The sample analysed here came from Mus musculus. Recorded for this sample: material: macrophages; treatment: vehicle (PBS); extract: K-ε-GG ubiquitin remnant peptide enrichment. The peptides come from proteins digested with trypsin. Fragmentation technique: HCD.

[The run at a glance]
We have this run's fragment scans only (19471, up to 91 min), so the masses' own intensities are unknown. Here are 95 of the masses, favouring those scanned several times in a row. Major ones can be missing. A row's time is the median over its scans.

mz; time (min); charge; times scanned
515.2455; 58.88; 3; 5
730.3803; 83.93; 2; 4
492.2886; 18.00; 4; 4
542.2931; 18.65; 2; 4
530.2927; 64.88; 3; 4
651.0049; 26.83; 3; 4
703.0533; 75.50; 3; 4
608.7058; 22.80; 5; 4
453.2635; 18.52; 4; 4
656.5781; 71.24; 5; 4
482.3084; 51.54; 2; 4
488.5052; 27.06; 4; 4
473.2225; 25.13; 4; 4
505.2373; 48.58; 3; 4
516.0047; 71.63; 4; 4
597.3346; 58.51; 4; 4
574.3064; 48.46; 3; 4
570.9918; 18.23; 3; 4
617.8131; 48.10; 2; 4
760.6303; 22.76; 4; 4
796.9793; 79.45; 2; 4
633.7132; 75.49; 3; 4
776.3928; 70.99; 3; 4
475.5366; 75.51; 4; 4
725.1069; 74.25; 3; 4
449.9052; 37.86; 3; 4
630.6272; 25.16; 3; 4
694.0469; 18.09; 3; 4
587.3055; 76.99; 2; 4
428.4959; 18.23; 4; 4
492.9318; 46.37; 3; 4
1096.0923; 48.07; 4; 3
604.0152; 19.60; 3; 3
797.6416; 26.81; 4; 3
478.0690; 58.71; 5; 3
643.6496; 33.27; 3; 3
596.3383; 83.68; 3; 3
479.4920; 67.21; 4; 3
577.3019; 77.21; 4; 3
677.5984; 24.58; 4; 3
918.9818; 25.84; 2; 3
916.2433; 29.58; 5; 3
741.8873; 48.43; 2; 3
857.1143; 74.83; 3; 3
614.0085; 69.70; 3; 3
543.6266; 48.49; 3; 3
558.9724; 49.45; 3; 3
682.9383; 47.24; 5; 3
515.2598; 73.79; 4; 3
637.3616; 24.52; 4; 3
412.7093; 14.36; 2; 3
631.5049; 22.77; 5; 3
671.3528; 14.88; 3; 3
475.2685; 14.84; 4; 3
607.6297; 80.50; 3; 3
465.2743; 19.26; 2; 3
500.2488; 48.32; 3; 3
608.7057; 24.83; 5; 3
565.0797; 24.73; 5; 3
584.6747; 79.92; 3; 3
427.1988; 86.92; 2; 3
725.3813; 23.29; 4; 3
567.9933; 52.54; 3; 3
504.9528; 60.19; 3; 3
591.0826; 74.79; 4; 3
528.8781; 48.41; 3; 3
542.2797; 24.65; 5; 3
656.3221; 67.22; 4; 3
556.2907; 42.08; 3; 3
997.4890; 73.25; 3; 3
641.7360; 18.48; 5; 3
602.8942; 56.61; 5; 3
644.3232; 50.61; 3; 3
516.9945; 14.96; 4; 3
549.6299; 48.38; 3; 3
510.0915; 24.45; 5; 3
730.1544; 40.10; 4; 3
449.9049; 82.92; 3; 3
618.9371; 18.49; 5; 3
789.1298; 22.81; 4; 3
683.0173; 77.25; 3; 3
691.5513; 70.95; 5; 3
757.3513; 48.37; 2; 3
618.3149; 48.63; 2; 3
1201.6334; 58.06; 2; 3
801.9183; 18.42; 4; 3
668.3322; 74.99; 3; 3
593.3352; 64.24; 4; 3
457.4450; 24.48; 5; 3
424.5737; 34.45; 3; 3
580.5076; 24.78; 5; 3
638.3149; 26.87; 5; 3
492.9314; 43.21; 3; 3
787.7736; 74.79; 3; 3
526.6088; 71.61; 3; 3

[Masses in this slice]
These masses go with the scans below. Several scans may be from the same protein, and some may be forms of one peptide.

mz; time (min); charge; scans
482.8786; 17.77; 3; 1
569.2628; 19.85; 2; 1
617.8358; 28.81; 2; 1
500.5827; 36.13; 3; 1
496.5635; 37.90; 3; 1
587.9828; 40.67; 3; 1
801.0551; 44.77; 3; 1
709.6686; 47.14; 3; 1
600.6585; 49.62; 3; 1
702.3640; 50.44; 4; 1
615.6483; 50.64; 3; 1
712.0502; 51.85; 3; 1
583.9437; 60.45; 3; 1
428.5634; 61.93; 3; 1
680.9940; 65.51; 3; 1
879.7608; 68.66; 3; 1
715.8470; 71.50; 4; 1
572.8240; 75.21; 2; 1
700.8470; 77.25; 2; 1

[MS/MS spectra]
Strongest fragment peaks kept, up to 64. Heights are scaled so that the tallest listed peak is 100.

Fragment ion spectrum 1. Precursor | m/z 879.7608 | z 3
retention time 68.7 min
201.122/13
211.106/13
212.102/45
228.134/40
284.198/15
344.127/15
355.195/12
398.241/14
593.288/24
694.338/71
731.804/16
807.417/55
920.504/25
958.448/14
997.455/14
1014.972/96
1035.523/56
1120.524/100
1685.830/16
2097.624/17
Annotation: 593.29 y5, 694.34 y6, 807.42 y7, 920.50 y8, 1035.52 y9, 1685.83 y13, 1014.97 y16(2+), 1120.52 y18(2+), 284.20 b3, 398.24 b4, 212.10 NP internal, 228.13 LN internal, 344.13 PMD internal
Candidate: AVLNPNPMDFC(+57.02)TK(+114.04)DLLTTTSER
Probability correct: 90%
Source protein: Probable helicase senataxin (Setx, A2AKX3)

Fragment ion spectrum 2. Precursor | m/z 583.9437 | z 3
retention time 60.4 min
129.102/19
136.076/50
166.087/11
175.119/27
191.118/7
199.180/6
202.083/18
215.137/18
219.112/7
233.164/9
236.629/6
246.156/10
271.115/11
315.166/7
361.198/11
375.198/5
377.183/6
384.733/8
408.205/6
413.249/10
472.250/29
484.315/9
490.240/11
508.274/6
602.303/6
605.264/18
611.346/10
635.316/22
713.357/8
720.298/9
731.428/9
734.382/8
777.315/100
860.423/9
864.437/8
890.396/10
Annotation: 175.12 y1, 361.20 y2, 490.24 y3, 605.26 y4, 720.30 y5, 777.32 y6, 890.40 y7, 713.36 b6, 860.42 b7, 413.25 K(+114.04)GI internal
Candidate: DGQK(+114.04)GIFLGDDEWR
Probability correct: 99%
Source protein: Pumilio homolog 2 (Pum2, Q80U58)

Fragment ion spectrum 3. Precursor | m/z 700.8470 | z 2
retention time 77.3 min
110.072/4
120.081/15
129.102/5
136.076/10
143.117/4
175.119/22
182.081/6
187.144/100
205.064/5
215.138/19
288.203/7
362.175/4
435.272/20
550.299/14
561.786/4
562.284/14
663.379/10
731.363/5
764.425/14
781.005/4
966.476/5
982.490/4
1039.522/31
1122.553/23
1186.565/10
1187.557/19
Annotation: 175.12 y1, 288.20 y2, 435.27 y3, 550.30 y4, 663.38 y5, 764.43 y6, 982.49 y7, 1039.52 y8, 1186.57 y9, 215.14 b2, 362.18 b3, 1122.55 y9-CH4SO, 187.14 a2, 205.06 M(+15.99)G internal, 120.08 F immonium
Candidate: TIM(+15.99)GW(+31.99)TLDFLR
Probability correct: 90%
Source protein: Apoptosis regulator BAX (Bax, Q07813)

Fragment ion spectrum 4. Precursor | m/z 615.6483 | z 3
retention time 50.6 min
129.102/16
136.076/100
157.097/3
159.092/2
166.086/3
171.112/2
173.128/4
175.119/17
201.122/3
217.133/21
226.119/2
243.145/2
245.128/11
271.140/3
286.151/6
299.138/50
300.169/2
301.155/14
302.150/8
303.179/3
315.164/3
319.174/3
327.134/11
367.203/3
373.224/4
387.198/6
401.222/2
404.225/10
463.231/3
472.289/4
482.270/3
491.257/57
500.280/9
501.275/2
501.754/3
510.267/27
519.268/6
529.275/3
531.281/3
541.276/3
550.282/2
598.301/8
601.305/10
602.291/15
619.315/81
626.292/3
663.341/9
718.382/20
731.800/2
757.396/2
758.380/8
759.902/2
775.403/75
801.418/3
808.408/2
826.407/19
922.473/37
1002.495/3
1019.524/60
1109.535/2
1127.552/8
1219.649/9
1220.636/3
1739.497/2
Annotation: 175.12 y1, 303.18 y2, 404.23 y3, 491.26 y4, 619.32 y5, 718.38 y6, 775.40 y7, 922.47 y8, 1019.52 y9, 510.27 y9(2+), 1219.65 y11, 759.90 y13(2+), 327.13 b2, 626.29 b4, 826.41 b6, 1127.55 b9, 286.15 y2-NH3, 387.20 y3-NH3, 601.31 y5-H2O, 602.29 y5-NH3, 301.16 y5-H2O(2+), 757.40 y7-H2O, 758.38 y7-NH3, 1002.50 y9-NH3, 501.75 y9-NH3(2+), 1109.54 b9-H2O, 299.14 a2, 598.30 a4, 129.10 GV-CO internal, 157.10 GV internal, 173.13 SL-CO internal, 201.12 SL internal, 217.13 PF-CO internal, 245.13 PF internal, 300.17 GK(+114.04) internal, 302.15 PFG internal, 315.16 VQS internal, 463.23 YGK(+114.04) internal, 500.28 GK(+114.04)SL internal, 529.28 PFGVQ internal, 136.08 Y immonium
Candidate: YYGK(+114.04)SLPFGVQSTQR
Probability correct: 99%
Source protein: Dipeptidyl peptidase 2 (Dpp7, Q9ET22)

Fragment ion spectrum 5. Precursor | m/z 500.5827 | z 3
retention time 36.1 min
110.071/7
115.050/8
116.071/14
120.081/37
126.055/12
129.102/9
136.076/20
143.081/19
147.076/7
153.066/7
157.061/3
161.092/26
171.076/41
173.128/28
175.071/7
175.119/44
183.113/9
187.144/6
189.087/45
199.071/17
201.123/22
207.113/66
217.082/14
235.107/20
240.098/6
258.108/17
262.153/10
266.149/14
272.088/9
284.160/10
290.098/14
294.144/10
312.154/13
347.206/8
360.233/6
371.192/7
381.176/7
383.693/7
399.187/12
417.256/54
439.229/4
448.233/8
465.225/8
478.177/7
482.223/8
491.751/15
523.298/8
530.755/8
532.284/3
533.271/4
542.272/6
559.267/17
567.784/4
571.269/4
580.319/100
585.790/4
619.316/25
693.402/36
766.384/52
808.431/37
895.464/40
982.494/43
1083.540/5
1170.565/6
Annotation: 175.12 y1, 417.26 y2, 580.32 y3, 693.40 y4, 347.21 y4(2+), 808.43 y5, 895.46 y6, 448.23 y6(2+), 982.49 y7, 491.75 y7(2+), 1083.54 y8, 542.27 y8(2+), 1170.57 y9, 585.79 y9(2+), 217.08 b2, 439.23 y6-H2O(2+), 533.27 y8-H2O(2+), 199.07 b2-H2O, 312.15 b3-H2O, 399.19 b4-H2O, 189.09 a2, 147.08 SS-CO internal, 157.06 SS-H2O internal, 173.13 SL-CO internal, 175.07 SS internal, 183.11 SL-H2O internal, 201.12 SL internal, 272.09 SSD-H2O internal, 290.10 SSD internal, 136.08 Y immonium
Candidate: ESLSTSSDLYK(+114.04)R
Probability correct: 99%
Source protein: Pumilio homolog 2 (Pum2, Q80U58)

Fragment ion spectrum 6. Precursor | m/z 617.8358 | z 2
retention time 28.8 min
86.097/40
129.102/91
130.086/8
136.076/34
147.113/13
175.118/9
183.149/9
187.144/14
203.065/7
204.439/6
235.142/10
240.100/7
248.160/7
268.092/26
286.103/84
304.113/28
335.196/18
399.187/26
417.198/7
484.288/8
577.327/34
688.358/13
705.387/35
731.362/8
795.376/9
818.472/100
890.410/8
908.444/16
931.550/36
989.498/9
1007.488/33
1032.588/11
Annotation: 147.11 y1, 248.16 y2, 335.20 y3, 577.33 y4, 705.39 y5, 818.47 y6, 931.55 y7, 1032.59 y8, 203.07 b2, 304.11 b3, 417.20 b4, 129.10 y1-H2O, 130.09 y1-NH3, 688.36 y5-NH3, 286.10 b3-H2O, 399.19 b4-H2O, 484.29 LQK(+114.04) internal, 86.10 L/I immonium
Candidate: DSTILQK(+114.04)STK
Probability correct: 99%
Source protein: Probable helicase senataxin (Setx, A2AKX3)

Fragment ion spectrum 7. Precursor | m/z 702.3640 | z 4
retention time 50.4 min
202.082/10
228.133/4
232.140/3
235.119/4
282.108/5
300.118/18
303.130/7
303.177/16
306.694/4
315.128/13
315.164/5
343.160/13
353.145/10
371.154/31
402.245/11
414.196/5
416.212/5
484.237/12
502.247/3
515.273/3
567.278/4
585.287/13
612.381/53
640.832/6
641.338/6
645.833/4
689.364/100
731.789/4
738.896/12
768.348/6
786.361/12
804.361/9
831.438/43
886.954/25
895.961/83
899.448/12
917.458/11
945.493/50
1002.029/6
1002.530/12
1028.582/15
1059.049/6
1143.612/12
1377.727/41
Annotation: 232.14 y2, 303.18 y3, 402.25 y4, 612.38 y6, 306.69 y6(2+), 1028.58 y9, 1143.61 y10, 640.83 y11(2+), 1377.73 y12, 689.36 y12(2+), 738.90 y13(2+), 831.44 y15(2+), 895.96 y16(2+), 945.49 y17(2+), 1002.03 y18(2+), 1059.05 y19(2+), 502.25 b5, 804.36 b8, 917.46 b9, 886.95 y16-H2O(2+), 300.12 b3-H2O, 371.15 b4-H2O, 484.24 b5-H2O, 585.29 b6-H2O, 786.36 b8-H2O, 899.45 b9-H2O, 202.08 SN internal, 228.13 NL internal, 235.12 PH internal, 303.13 TSN internal, 315.13 EGQ internal, 315.16 SNL internal, 414.20 VEGQ internal, 416.21 LTSN internal, 641.34 y11(2+) 13C, 1002.53 y18(2+) 13C
Candidate: ESTALTSNLVEGQVPHDSSK(+114.04)PLVAGR
Probability correct: 99%
Source protein: Probable helicase senataxin (Setx, A2AKX3)

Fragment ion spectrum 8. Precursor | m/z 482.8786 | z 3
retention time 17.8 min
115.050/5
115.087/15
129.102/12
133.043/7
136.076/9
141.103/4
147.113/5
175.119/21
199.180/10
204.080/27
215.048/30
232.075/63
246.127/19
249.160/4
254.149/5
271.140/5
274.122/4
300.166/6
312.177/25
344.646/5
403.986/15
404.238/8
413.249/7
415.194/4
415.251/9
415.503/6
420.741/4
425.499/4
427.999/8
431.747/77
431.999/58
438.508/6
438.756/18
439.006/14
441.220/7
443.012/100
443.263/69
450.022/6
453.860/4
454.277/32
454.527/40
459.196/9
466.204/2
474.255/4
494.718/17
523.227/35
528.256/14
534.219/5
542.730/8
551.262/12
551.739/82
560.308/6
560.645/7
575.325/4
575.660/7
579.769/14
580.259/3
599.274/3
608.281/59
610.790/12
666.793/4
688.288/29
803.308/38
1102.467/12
Annotation: 175.12 y1, 312.18 y2, 441.22 y3, 528.26 y4, 688.29 y5, 344.65 y5(2+), 803.31 y6, 523.23 y7(2+), 1102.47 y8, 551.74 y8(2+), 608.28 y9(2+), 232.08 b2, 542.73 y8-H2O(2+), 599.27 y9-H2O(2+), 204.08 a2, 413.25 IGK(+114.04) internal, 415.19 GK(+114.04)D internal, 133.04 C(cam) immonium
Candidate: AC(+57.02)IGK(+114.04)DC(+57.02)SEHR
Probability correct: 99%
Source protein: Probable helicase senataxin (Setx, A2AKX3)

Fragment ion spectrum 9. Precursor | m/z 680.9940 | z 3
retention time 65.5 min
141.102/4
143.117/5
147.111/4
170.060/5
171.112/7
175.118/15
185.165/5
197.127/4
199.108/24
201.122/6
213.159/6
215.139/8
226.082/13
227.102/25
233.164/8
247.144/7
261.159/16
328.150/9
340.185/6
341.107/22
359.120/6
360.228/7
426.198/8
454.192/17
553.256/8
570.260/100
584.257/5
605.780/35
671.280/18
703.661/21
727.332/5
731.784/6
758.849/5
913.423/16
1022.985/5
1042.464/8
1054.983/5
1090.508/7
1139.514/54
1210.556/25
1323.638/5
Annotation: 175.12 y1, 584.26 y4, 671.28 y5, 913.42 y6, 1042.46 y7, 1139.51 y8, 570.26 y8(2+), 1210.56 y9, 605.78 y9(2+), 1323.64 y10, 359.12 b3, 727.33 y11-NH3(2+), 226.08 b2-H2O, 341.11 b3-H2O, 454.19 b4-H2O, 553.26 b5-H2O, 185.17 LV-CO internal, 199.11 PE-CO internal, 213.16 LV internal, 227.10 PE internal, 233.16 FL-CO internal, 247.14 VF internal, 261.16 FL internal, 360.23 LVF internal
Candidate: ENDLVFLAPEK(+114.04)SYMDR
Probability correct: 99%
Source protein: Probable helicase senataxin (Setx, A2AKX3)

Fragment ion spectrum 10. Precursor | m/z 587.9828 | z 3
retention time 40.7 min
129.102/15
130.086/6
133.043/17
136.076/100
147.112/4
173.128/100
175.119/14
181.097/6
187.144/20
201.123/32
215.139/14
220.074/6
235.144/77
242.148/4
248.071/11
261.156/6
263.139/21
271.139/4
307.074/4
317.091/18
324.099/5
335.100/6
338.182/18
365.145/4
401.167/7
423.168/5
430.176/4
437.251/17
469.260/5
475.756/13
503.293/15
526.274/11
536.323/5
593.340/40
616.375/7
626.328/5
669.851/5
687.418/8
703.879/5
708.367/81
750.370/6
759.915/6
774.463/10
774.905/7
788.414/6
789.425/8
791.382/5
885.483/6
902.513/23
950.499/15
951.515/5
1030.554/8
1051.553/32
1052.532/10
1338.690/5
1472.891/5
Annotation: 147.11 y1, 261.16 y2, 503.29 y3, 616.38 y4, 687.42 y5, 902.51 y7, 1030.55 y8, 201.12 b2, 129.10 y1-H2O, 130.09 y1-NH3, 885.48 y7-NH3, 708.37 y12-NH3(2+), 173.13 a2
Candidate: SLESTTLQQSALK(+114.04)NK
Probability correct: 99%
Source protein: Probable helicase senataxin (Setx, A2AKX3)

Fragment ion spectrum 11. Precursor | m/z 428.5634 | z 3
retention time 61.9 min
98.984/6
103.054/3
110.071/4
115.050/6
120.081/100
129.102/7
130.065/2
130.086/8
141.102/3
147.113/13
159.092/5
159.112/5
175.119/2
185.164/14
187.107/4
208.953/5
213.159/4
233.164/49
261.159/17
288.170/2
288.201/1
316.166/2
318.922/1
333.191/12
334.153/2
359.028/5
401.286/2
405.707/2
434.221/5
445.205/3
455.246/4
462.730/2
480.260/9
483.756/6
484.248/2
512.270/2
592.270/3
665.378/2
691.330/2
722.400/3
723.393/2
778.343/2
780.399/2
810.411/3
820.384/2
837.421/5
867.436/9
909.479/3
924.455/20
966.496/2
Annotation: 147.11 y1, 333.19 y2, 480.26 y3, 722.40 y4, 837.42 y5, 924.46 y6, 462.73 y6(2+), 512.27 y7(2+), 261.16 b2, 129.10 y1-H2O, 130.09 y1-NH3, 316.17 y2-NH3, 233.16 a2, 159.11 VS-CO internal, 185.16 LV-CO internal, 187.11 VS internal, 213.16 LV internal, 334.15 FW internal, 445.21 SDK(+114.04) internal, 592.27 SDK(+114.04)F internal, 120.08 F immonium, 159.09 W immonium
Candidate: FLVSDK(+114.04)FWK
Probability correct: 99%
Source protein: Dipeptidyl peptidase 2 (Dpp7, Q9ET22)

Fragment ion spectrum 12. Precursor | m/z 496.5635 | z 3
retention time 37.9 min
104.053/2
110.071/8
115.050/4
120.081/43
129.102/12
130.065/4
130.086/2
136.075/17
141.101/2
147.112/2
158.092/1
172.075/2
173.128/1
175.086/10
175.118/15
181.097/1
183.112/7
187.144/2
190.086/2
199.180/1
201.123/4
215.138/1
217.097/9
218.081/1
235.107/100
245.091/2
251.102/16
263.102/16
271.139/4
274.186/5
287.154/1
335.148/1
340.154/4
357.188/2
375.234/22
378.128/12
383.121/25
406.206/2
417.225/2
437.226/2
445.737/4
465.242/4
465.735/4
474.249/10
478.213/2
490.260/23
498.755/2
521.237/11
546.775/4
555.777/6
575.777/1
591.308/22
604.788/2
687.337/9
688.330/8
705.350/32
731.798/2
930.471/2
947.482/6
Annotation: 175.12 y1, 274.19 y2, 375.23 y3, 490.26 y4, 591.31 y5, 705.35 y6, 947.48 y7, 474.25 y7(2+), 555.78 y8(2+), 263.10 b2, 378.13 b3, 158.09 y1-NH3, 287.15 y5-H2O(2+), 687.34 y6-H2O, 688.33 y6-NH3, 465.24 y7-H2O(2+), 465.74 y7-NH3(2+), 546.78 y8-H2O(2+), 245.09 b2-H2O, 235.11 a2, 173.13 TV-CO internal, 183.11 TV-H2O internal, 201.12 TV internal, 357.19 K(+114.04)N internal, 406.21 YK(+114.04) internal, 521.24 DYK(+114.04) internal, 120.08 F immonium, 136.08 Y immonium
Candidate: DFDYK(+114.04)NTDTVR
Probability correct: 99%
Source protein: Probable helicase senataxin (Setx, A2AKX3)

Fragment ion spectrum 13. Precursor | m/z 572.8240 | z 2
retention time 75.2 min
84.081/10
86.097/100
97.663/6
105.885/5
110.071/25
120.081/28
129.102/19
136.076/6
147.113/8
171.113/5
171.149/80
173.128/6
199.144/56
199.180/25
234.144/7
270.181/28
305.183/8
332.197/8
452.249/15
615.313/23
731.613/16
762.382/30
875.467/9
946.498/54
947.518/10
Annotation: 147.11 y1, 234.14 y2, 305.18 y3, 452.25 y4, 615.31 y5, 762.38 y6, 875.47 y7, 946.50 y8, 199.14 b2, 270.18 b3, 129.10 y1-H2O, 171.15 a2, 171.11 VA internal, 332.20 ALF internal, 84.08 K-NH3 immonium, 86.10 L/I immonium, 120.08 F immonium, 136.08 Y immonium
Candidate: VVALFYFASK
Probability correct: 99%
Source protein: Apoptosis regulator BAX (Bax, Q07813)

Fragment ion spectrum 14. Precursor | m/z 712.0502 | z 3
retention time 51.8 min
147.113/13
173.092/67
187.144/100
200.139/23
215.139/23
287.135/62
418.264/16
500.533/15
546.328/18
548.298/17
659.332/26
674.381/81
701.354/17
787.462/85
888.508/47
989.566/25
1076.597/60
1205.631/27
Annotation: 147.11 y1, 418.26 y4, 546.33 y5, 674.38 y6, 787.46 y7, 888.51 y8, 989.57 y9, 1076.60 y10, 1205.63 y11, 173.09 b2, 287.14 b3, 187.14 TL-CO internal, 215.14 TL internal
Candidate: TANLSK(+114.04)SLESTTLQQSALK
Probability correct: 99%
Source protein: Probable helicase senataxin (Setx, A2AKX3)

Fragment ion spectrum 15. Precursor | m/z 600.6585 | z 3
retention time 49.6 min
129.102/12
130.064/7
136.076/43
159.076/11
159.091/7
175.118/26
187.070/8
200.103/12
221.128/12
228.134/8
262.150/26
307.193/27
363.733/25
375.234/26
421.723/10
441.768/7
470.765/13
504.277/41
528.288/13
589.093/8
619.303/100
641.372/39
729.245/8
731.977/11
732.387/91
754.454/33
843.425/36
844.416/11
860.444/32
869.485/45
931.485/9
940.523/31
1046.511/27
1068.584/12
Annotation: 175.12 y1, 262.15 y2, 375.23 y3, 504.28 y4, 619.30 y5, 732.39 y6, 860.44 y7, 931.49 y8, 1046.51 y9, 528.29 b3, 641.37 b4, 754.45 b5, 869.49 b6, 940.52 b7, 470.77 b7(2+), 1068.58 b8, 843.43 y7-NH3, 421.72 y7-H2O(2+), 159.08 DA-CO internal, 187.07 DA internal, 200.10 AQ internal
Candidate: RK(+114.04)EILDAQLDELSR
Probability correct: 99%
Source protein: Probable helicase senataxin (Setx, A2AKX3)

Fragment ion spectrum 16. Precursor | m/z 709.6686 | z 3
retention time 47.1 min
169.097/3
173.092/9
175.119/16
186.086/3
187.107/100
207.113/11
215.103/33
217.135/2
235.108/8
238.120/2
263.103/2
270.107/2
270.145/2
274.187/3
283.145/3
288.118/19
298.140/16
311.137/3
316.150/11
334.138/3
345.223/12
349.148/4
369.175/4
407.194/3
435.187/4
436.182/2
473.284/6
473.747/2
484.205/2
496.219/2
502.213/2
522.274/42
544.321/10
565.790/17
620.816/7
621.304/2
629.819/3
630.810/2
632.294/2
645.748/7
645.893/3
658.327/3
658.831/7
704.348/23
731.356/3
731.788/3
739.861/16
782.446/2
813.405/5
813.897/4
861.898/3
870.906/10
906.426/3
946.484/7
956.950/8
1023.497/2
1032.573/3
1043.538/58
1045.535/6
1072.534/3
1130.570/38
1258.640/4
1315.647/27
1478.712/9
Annotation: 175.12 y1, 274.19 y2, 345.22 y3, 473.28 y4, 544.32 y5, 704.35 y6, 946.48 y7, 473.75 y7(2+), 1043.54 y8, 522.27 y8(2+), 1130.57 y9, 565.79 y9(2+), 1258.64 y10, 629.82 y10(2+), 1315.65 y11, 658.33 y11(2+), 1478.71 y12, 739.86 y12(2+), 870.91 y14(2+), 906.43 y15(2+), 956.95 y16(2+), 215.10 b2, 316.15 b3, 502.21 b5, 620.82 y10-H2O(2+), 621.30 y10-NH3(2+), 731.36 y12-NH3(2+), 861.90 y14-H2O(2+), 298.14 b3-H2O, 369.18 b4-H2O, 484.21 b5-H2O, 187.11 a2, 173.09 TA internal, 186.09 GQ internal, 235.11 DF-CO internal, 263.10 DF internal, 270.11 TAD-H2O internal, 283.15 FY-CO internal, 288.12 TAD internal, 311.14 FY internal, 334.14 ADF internal, 349.15 YGQ internal, 435.19 TADF internal, 436.18 YGQS internal, 496.22 FYGQ internal
Candidate: DVTADFYGQSPK(+114.04)C(+57.02)AQAVR
Probability correct: 99%
Source protein: Dipeptidyl peptidase 2 (Dpp7, Q9ET22)

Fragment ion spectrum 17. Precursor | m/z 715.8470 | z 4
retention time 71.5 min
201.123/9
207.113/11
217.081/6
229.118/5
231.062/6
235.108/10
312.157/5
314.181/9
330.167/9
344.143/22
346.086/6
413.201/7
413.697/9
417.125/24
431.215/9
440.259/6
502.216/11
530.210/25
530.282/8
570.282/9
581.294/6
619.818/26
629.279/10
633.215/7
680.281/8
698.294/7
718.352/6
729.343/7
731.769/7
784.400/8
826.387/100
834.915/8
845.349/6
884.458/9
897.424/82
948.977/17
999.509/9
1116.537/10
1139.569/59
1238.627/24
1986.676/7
Annotation: 440.26 y4, 729.34 y6, 826.39 y7, 413.70 y7(2+), 897.42 y8, 1139.57 y9, 570.28 y9(2+), 1238.63 y10, 619.82 y10(2+), 784.40 y13(2+), 834.92 y14(2+), 884.46 y15(2+), 948.98 y16(2+), 999.51 y17(2+), 1116.54 y19(2+), 417.13 b4, 530.21 b5, 629.28 b6, 698.29 b7-H2O, 502.22 a5, 201.12 VT internal, 207.11 SF-CO internal, 217.08 TD internal, 229.12 DL internal, 231.06 DD internal, 235.11 SF internal, 312.16 TEV-H2O internal, 314.18 K(+114.04)A internal, 330.17 TEV internal, 344.14 DDL internal, 346.09 DDD internal, 431.22 TEVT internal, 680.28 PC(+57.02)EGHV internal
Candidate: ADDDLVSFTEVTDTLVK(+114.04)APC(+57.02)EGHVK
Probability correct: 99%
Source protein: Probable helicase senataxin (Setx, A2AKX3)

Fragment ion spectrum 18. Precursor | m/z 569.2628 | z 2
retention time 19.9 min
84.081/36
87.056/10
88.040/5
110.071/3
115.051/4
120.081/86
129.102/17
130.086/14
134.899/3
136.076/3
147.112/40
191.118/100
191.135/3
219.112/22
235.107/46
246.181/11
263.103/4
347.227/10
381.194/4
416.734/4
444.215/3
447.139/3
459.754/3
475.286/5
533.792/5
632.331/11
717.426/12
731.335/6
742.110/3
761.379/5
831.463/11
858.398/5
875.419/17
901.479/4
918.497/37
Annotation: 147.11 y1, 632.33 y4, 761.38 y5, 381.19 y5(2+), 875.42 y6, 263.10 b2, 129.10 y1-H2O, 130.09 y1-NH3, 858.40 y6-NH3, 88.04 a1, 235.11 a2, 84.08 K-NH3 immonium, 87.06 N immonium, 120.08 F immonium
Candidate: DFNEDQK(+114.04)K
Probability correct: 75%
Runners-up: none of these [25%]
Source protein: Probable helicase senataxin (Setx, A2AKX3), if the peptide is right

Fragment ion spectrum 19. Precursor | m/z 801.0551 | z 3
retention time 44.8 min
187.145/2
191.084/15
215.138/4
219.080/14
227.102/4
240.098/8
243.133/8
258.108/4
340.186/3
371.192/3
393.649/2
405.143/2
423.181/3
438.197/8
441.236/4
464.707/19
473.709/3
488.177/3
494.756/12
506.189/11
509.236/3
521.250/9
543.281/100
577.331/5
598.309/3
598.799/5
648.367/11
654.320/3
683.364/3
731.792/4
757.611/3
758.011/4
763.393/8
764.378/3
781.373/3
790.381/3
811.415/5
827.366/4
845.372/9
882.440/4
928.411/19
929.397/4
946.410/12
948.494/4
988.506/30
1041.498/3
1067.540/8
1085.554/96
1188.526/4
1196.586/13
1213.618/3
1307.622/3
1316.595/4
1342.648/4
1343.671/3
Annotation: 577.33 y4, 648.37 y5, 763.39 y6, 988.51 y8, 494.76 y8(2+), 1085.55 y9, 543.28 y9(2+), 1213.62 y10, 1342.65 y11, 948.49 y16(2+), 219.08 b2, 405.14 b4, 506.19 b5, 845.37 b8, 946.41 b9, 1188.53 b11, 1316.60 b12, 1067.54 y9-H2O, 1196.59 y10-NH3, 598.31 y10-H2O(2+), 598.80 y10-NH3(2+), 488.18 b5-H2O, 781.37 b8-CH4SO, 827.37 b8-H2O, 928.41 b9-H2O, 1041.50 b10-H2O, 191.08 a2, 187.15 LT-CO internal, 215.14 LT internal, 227.10 PE internal, 240.10 EQ-H2O internal, 243.13 EL internal, 258.11 EQ internal, 340.19 PEL internal, 371.19 LEQ internal, 438.20 PPQD internal, 441.24 TPEL internal, 509.24 PPQDA internal, 683.36 PELTLE internal
Candidate: M(+15.99)AGETPELTLEQPPQDASTK(+114.04)K
Probability correct: 99%
Source protein: Apoptosis regulator BAX (Bax, Q07813)

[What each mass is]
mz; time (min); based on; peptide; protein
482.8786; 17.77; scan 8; AC(+57.02)IGK(+114.04)DC(+57.02)SEHR; Setx
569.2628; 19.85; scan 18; DFNEDQK(+114.04)K (uncertain); Setx, if the peptide is right
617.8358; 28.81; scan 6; DSTILQK(+114.04)STK; Setx
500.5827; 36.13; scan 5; ESLSTSSDLYK(+114.04)R; Pum2
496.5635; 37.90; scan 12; DFDYK(+114.04)NTDTVR; Setx
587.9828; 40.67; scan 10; SLESTTLQQSALK(+114.04)NK; Setx
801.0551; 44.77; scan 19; M(+15.99)AGETPELTLEQPPQDASTK(+114.04)K; Bax
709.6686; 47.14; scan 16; DVTADFYGQSPK(+114.04)C(+57.02)AQAVR; Dpp7
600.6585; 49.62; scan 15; RK(+114.04)EILDAQLDELSR; Setx
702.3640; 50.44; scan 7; ESTALTSNLVEGQVPHDSSK(+114.04)PLVAGR; Setx
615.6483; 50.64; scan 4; YYGK(+114.04)SLPFGVQSTQR; Dpp7
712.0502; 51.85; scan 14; TANLSK(+114.04)SLESTTLQQSALK; Setx
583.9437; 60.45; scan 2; DGQK(+114.04)GIFLGDDEWR; Pum2
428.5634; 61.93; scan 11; FLVSDK(+114.04)FWK; Dpp7
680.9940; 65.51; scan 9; ENDLVFLAPEK(+114.04)SYMDR; Setx
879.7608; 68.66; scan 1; AVLNPNPMDFC(+57.02)TK(+114.04)DLLTTTSER; Setx
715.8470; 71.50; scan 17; ADDDLVSFTEVTDTLVK(+114.04)APC(+57.02)EGHVK; Setx
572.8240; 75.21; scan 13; VVALFYFASK; Bax
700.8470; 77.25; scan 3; TIM(+15.99)GW(+31.99)TLDFLR; Bax

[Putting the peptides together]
- Scans 1, 6, 7, 8, 9, 10, 12, 14, 15 and 17: 10 peptides of Probable helicase senataxin (Setx, A2AKX3). These scans cover residues 885-909, 921-946, 1027-1037, 1204-1213, 1351-1361, 1588-1608, 1788-1803, 1881-1902 and 2059-2072 of its 2646 residues. Scan 18 may belong here too.
- Scans 2 and 5: 2 peptides of Pumilio homolog 2 (Pum2, Q80U58). These scans cover residues 33-46 and 586-597 of its 1066 residues.
- Scans 3, 13 and 19: 3 peptides of Apoptosis regulator BAX (Bax, Q07813). These scans cover residues 38-58, 110-119 and 135-145 of its 192 residues.
- Scans 4, 11 and 16: 3 peptides of Dipeptidyl peptidase 2 (Dpp7, Q9ET22). These scans cover residues 67-75, 119-133 and 214-231 of its 506 residues.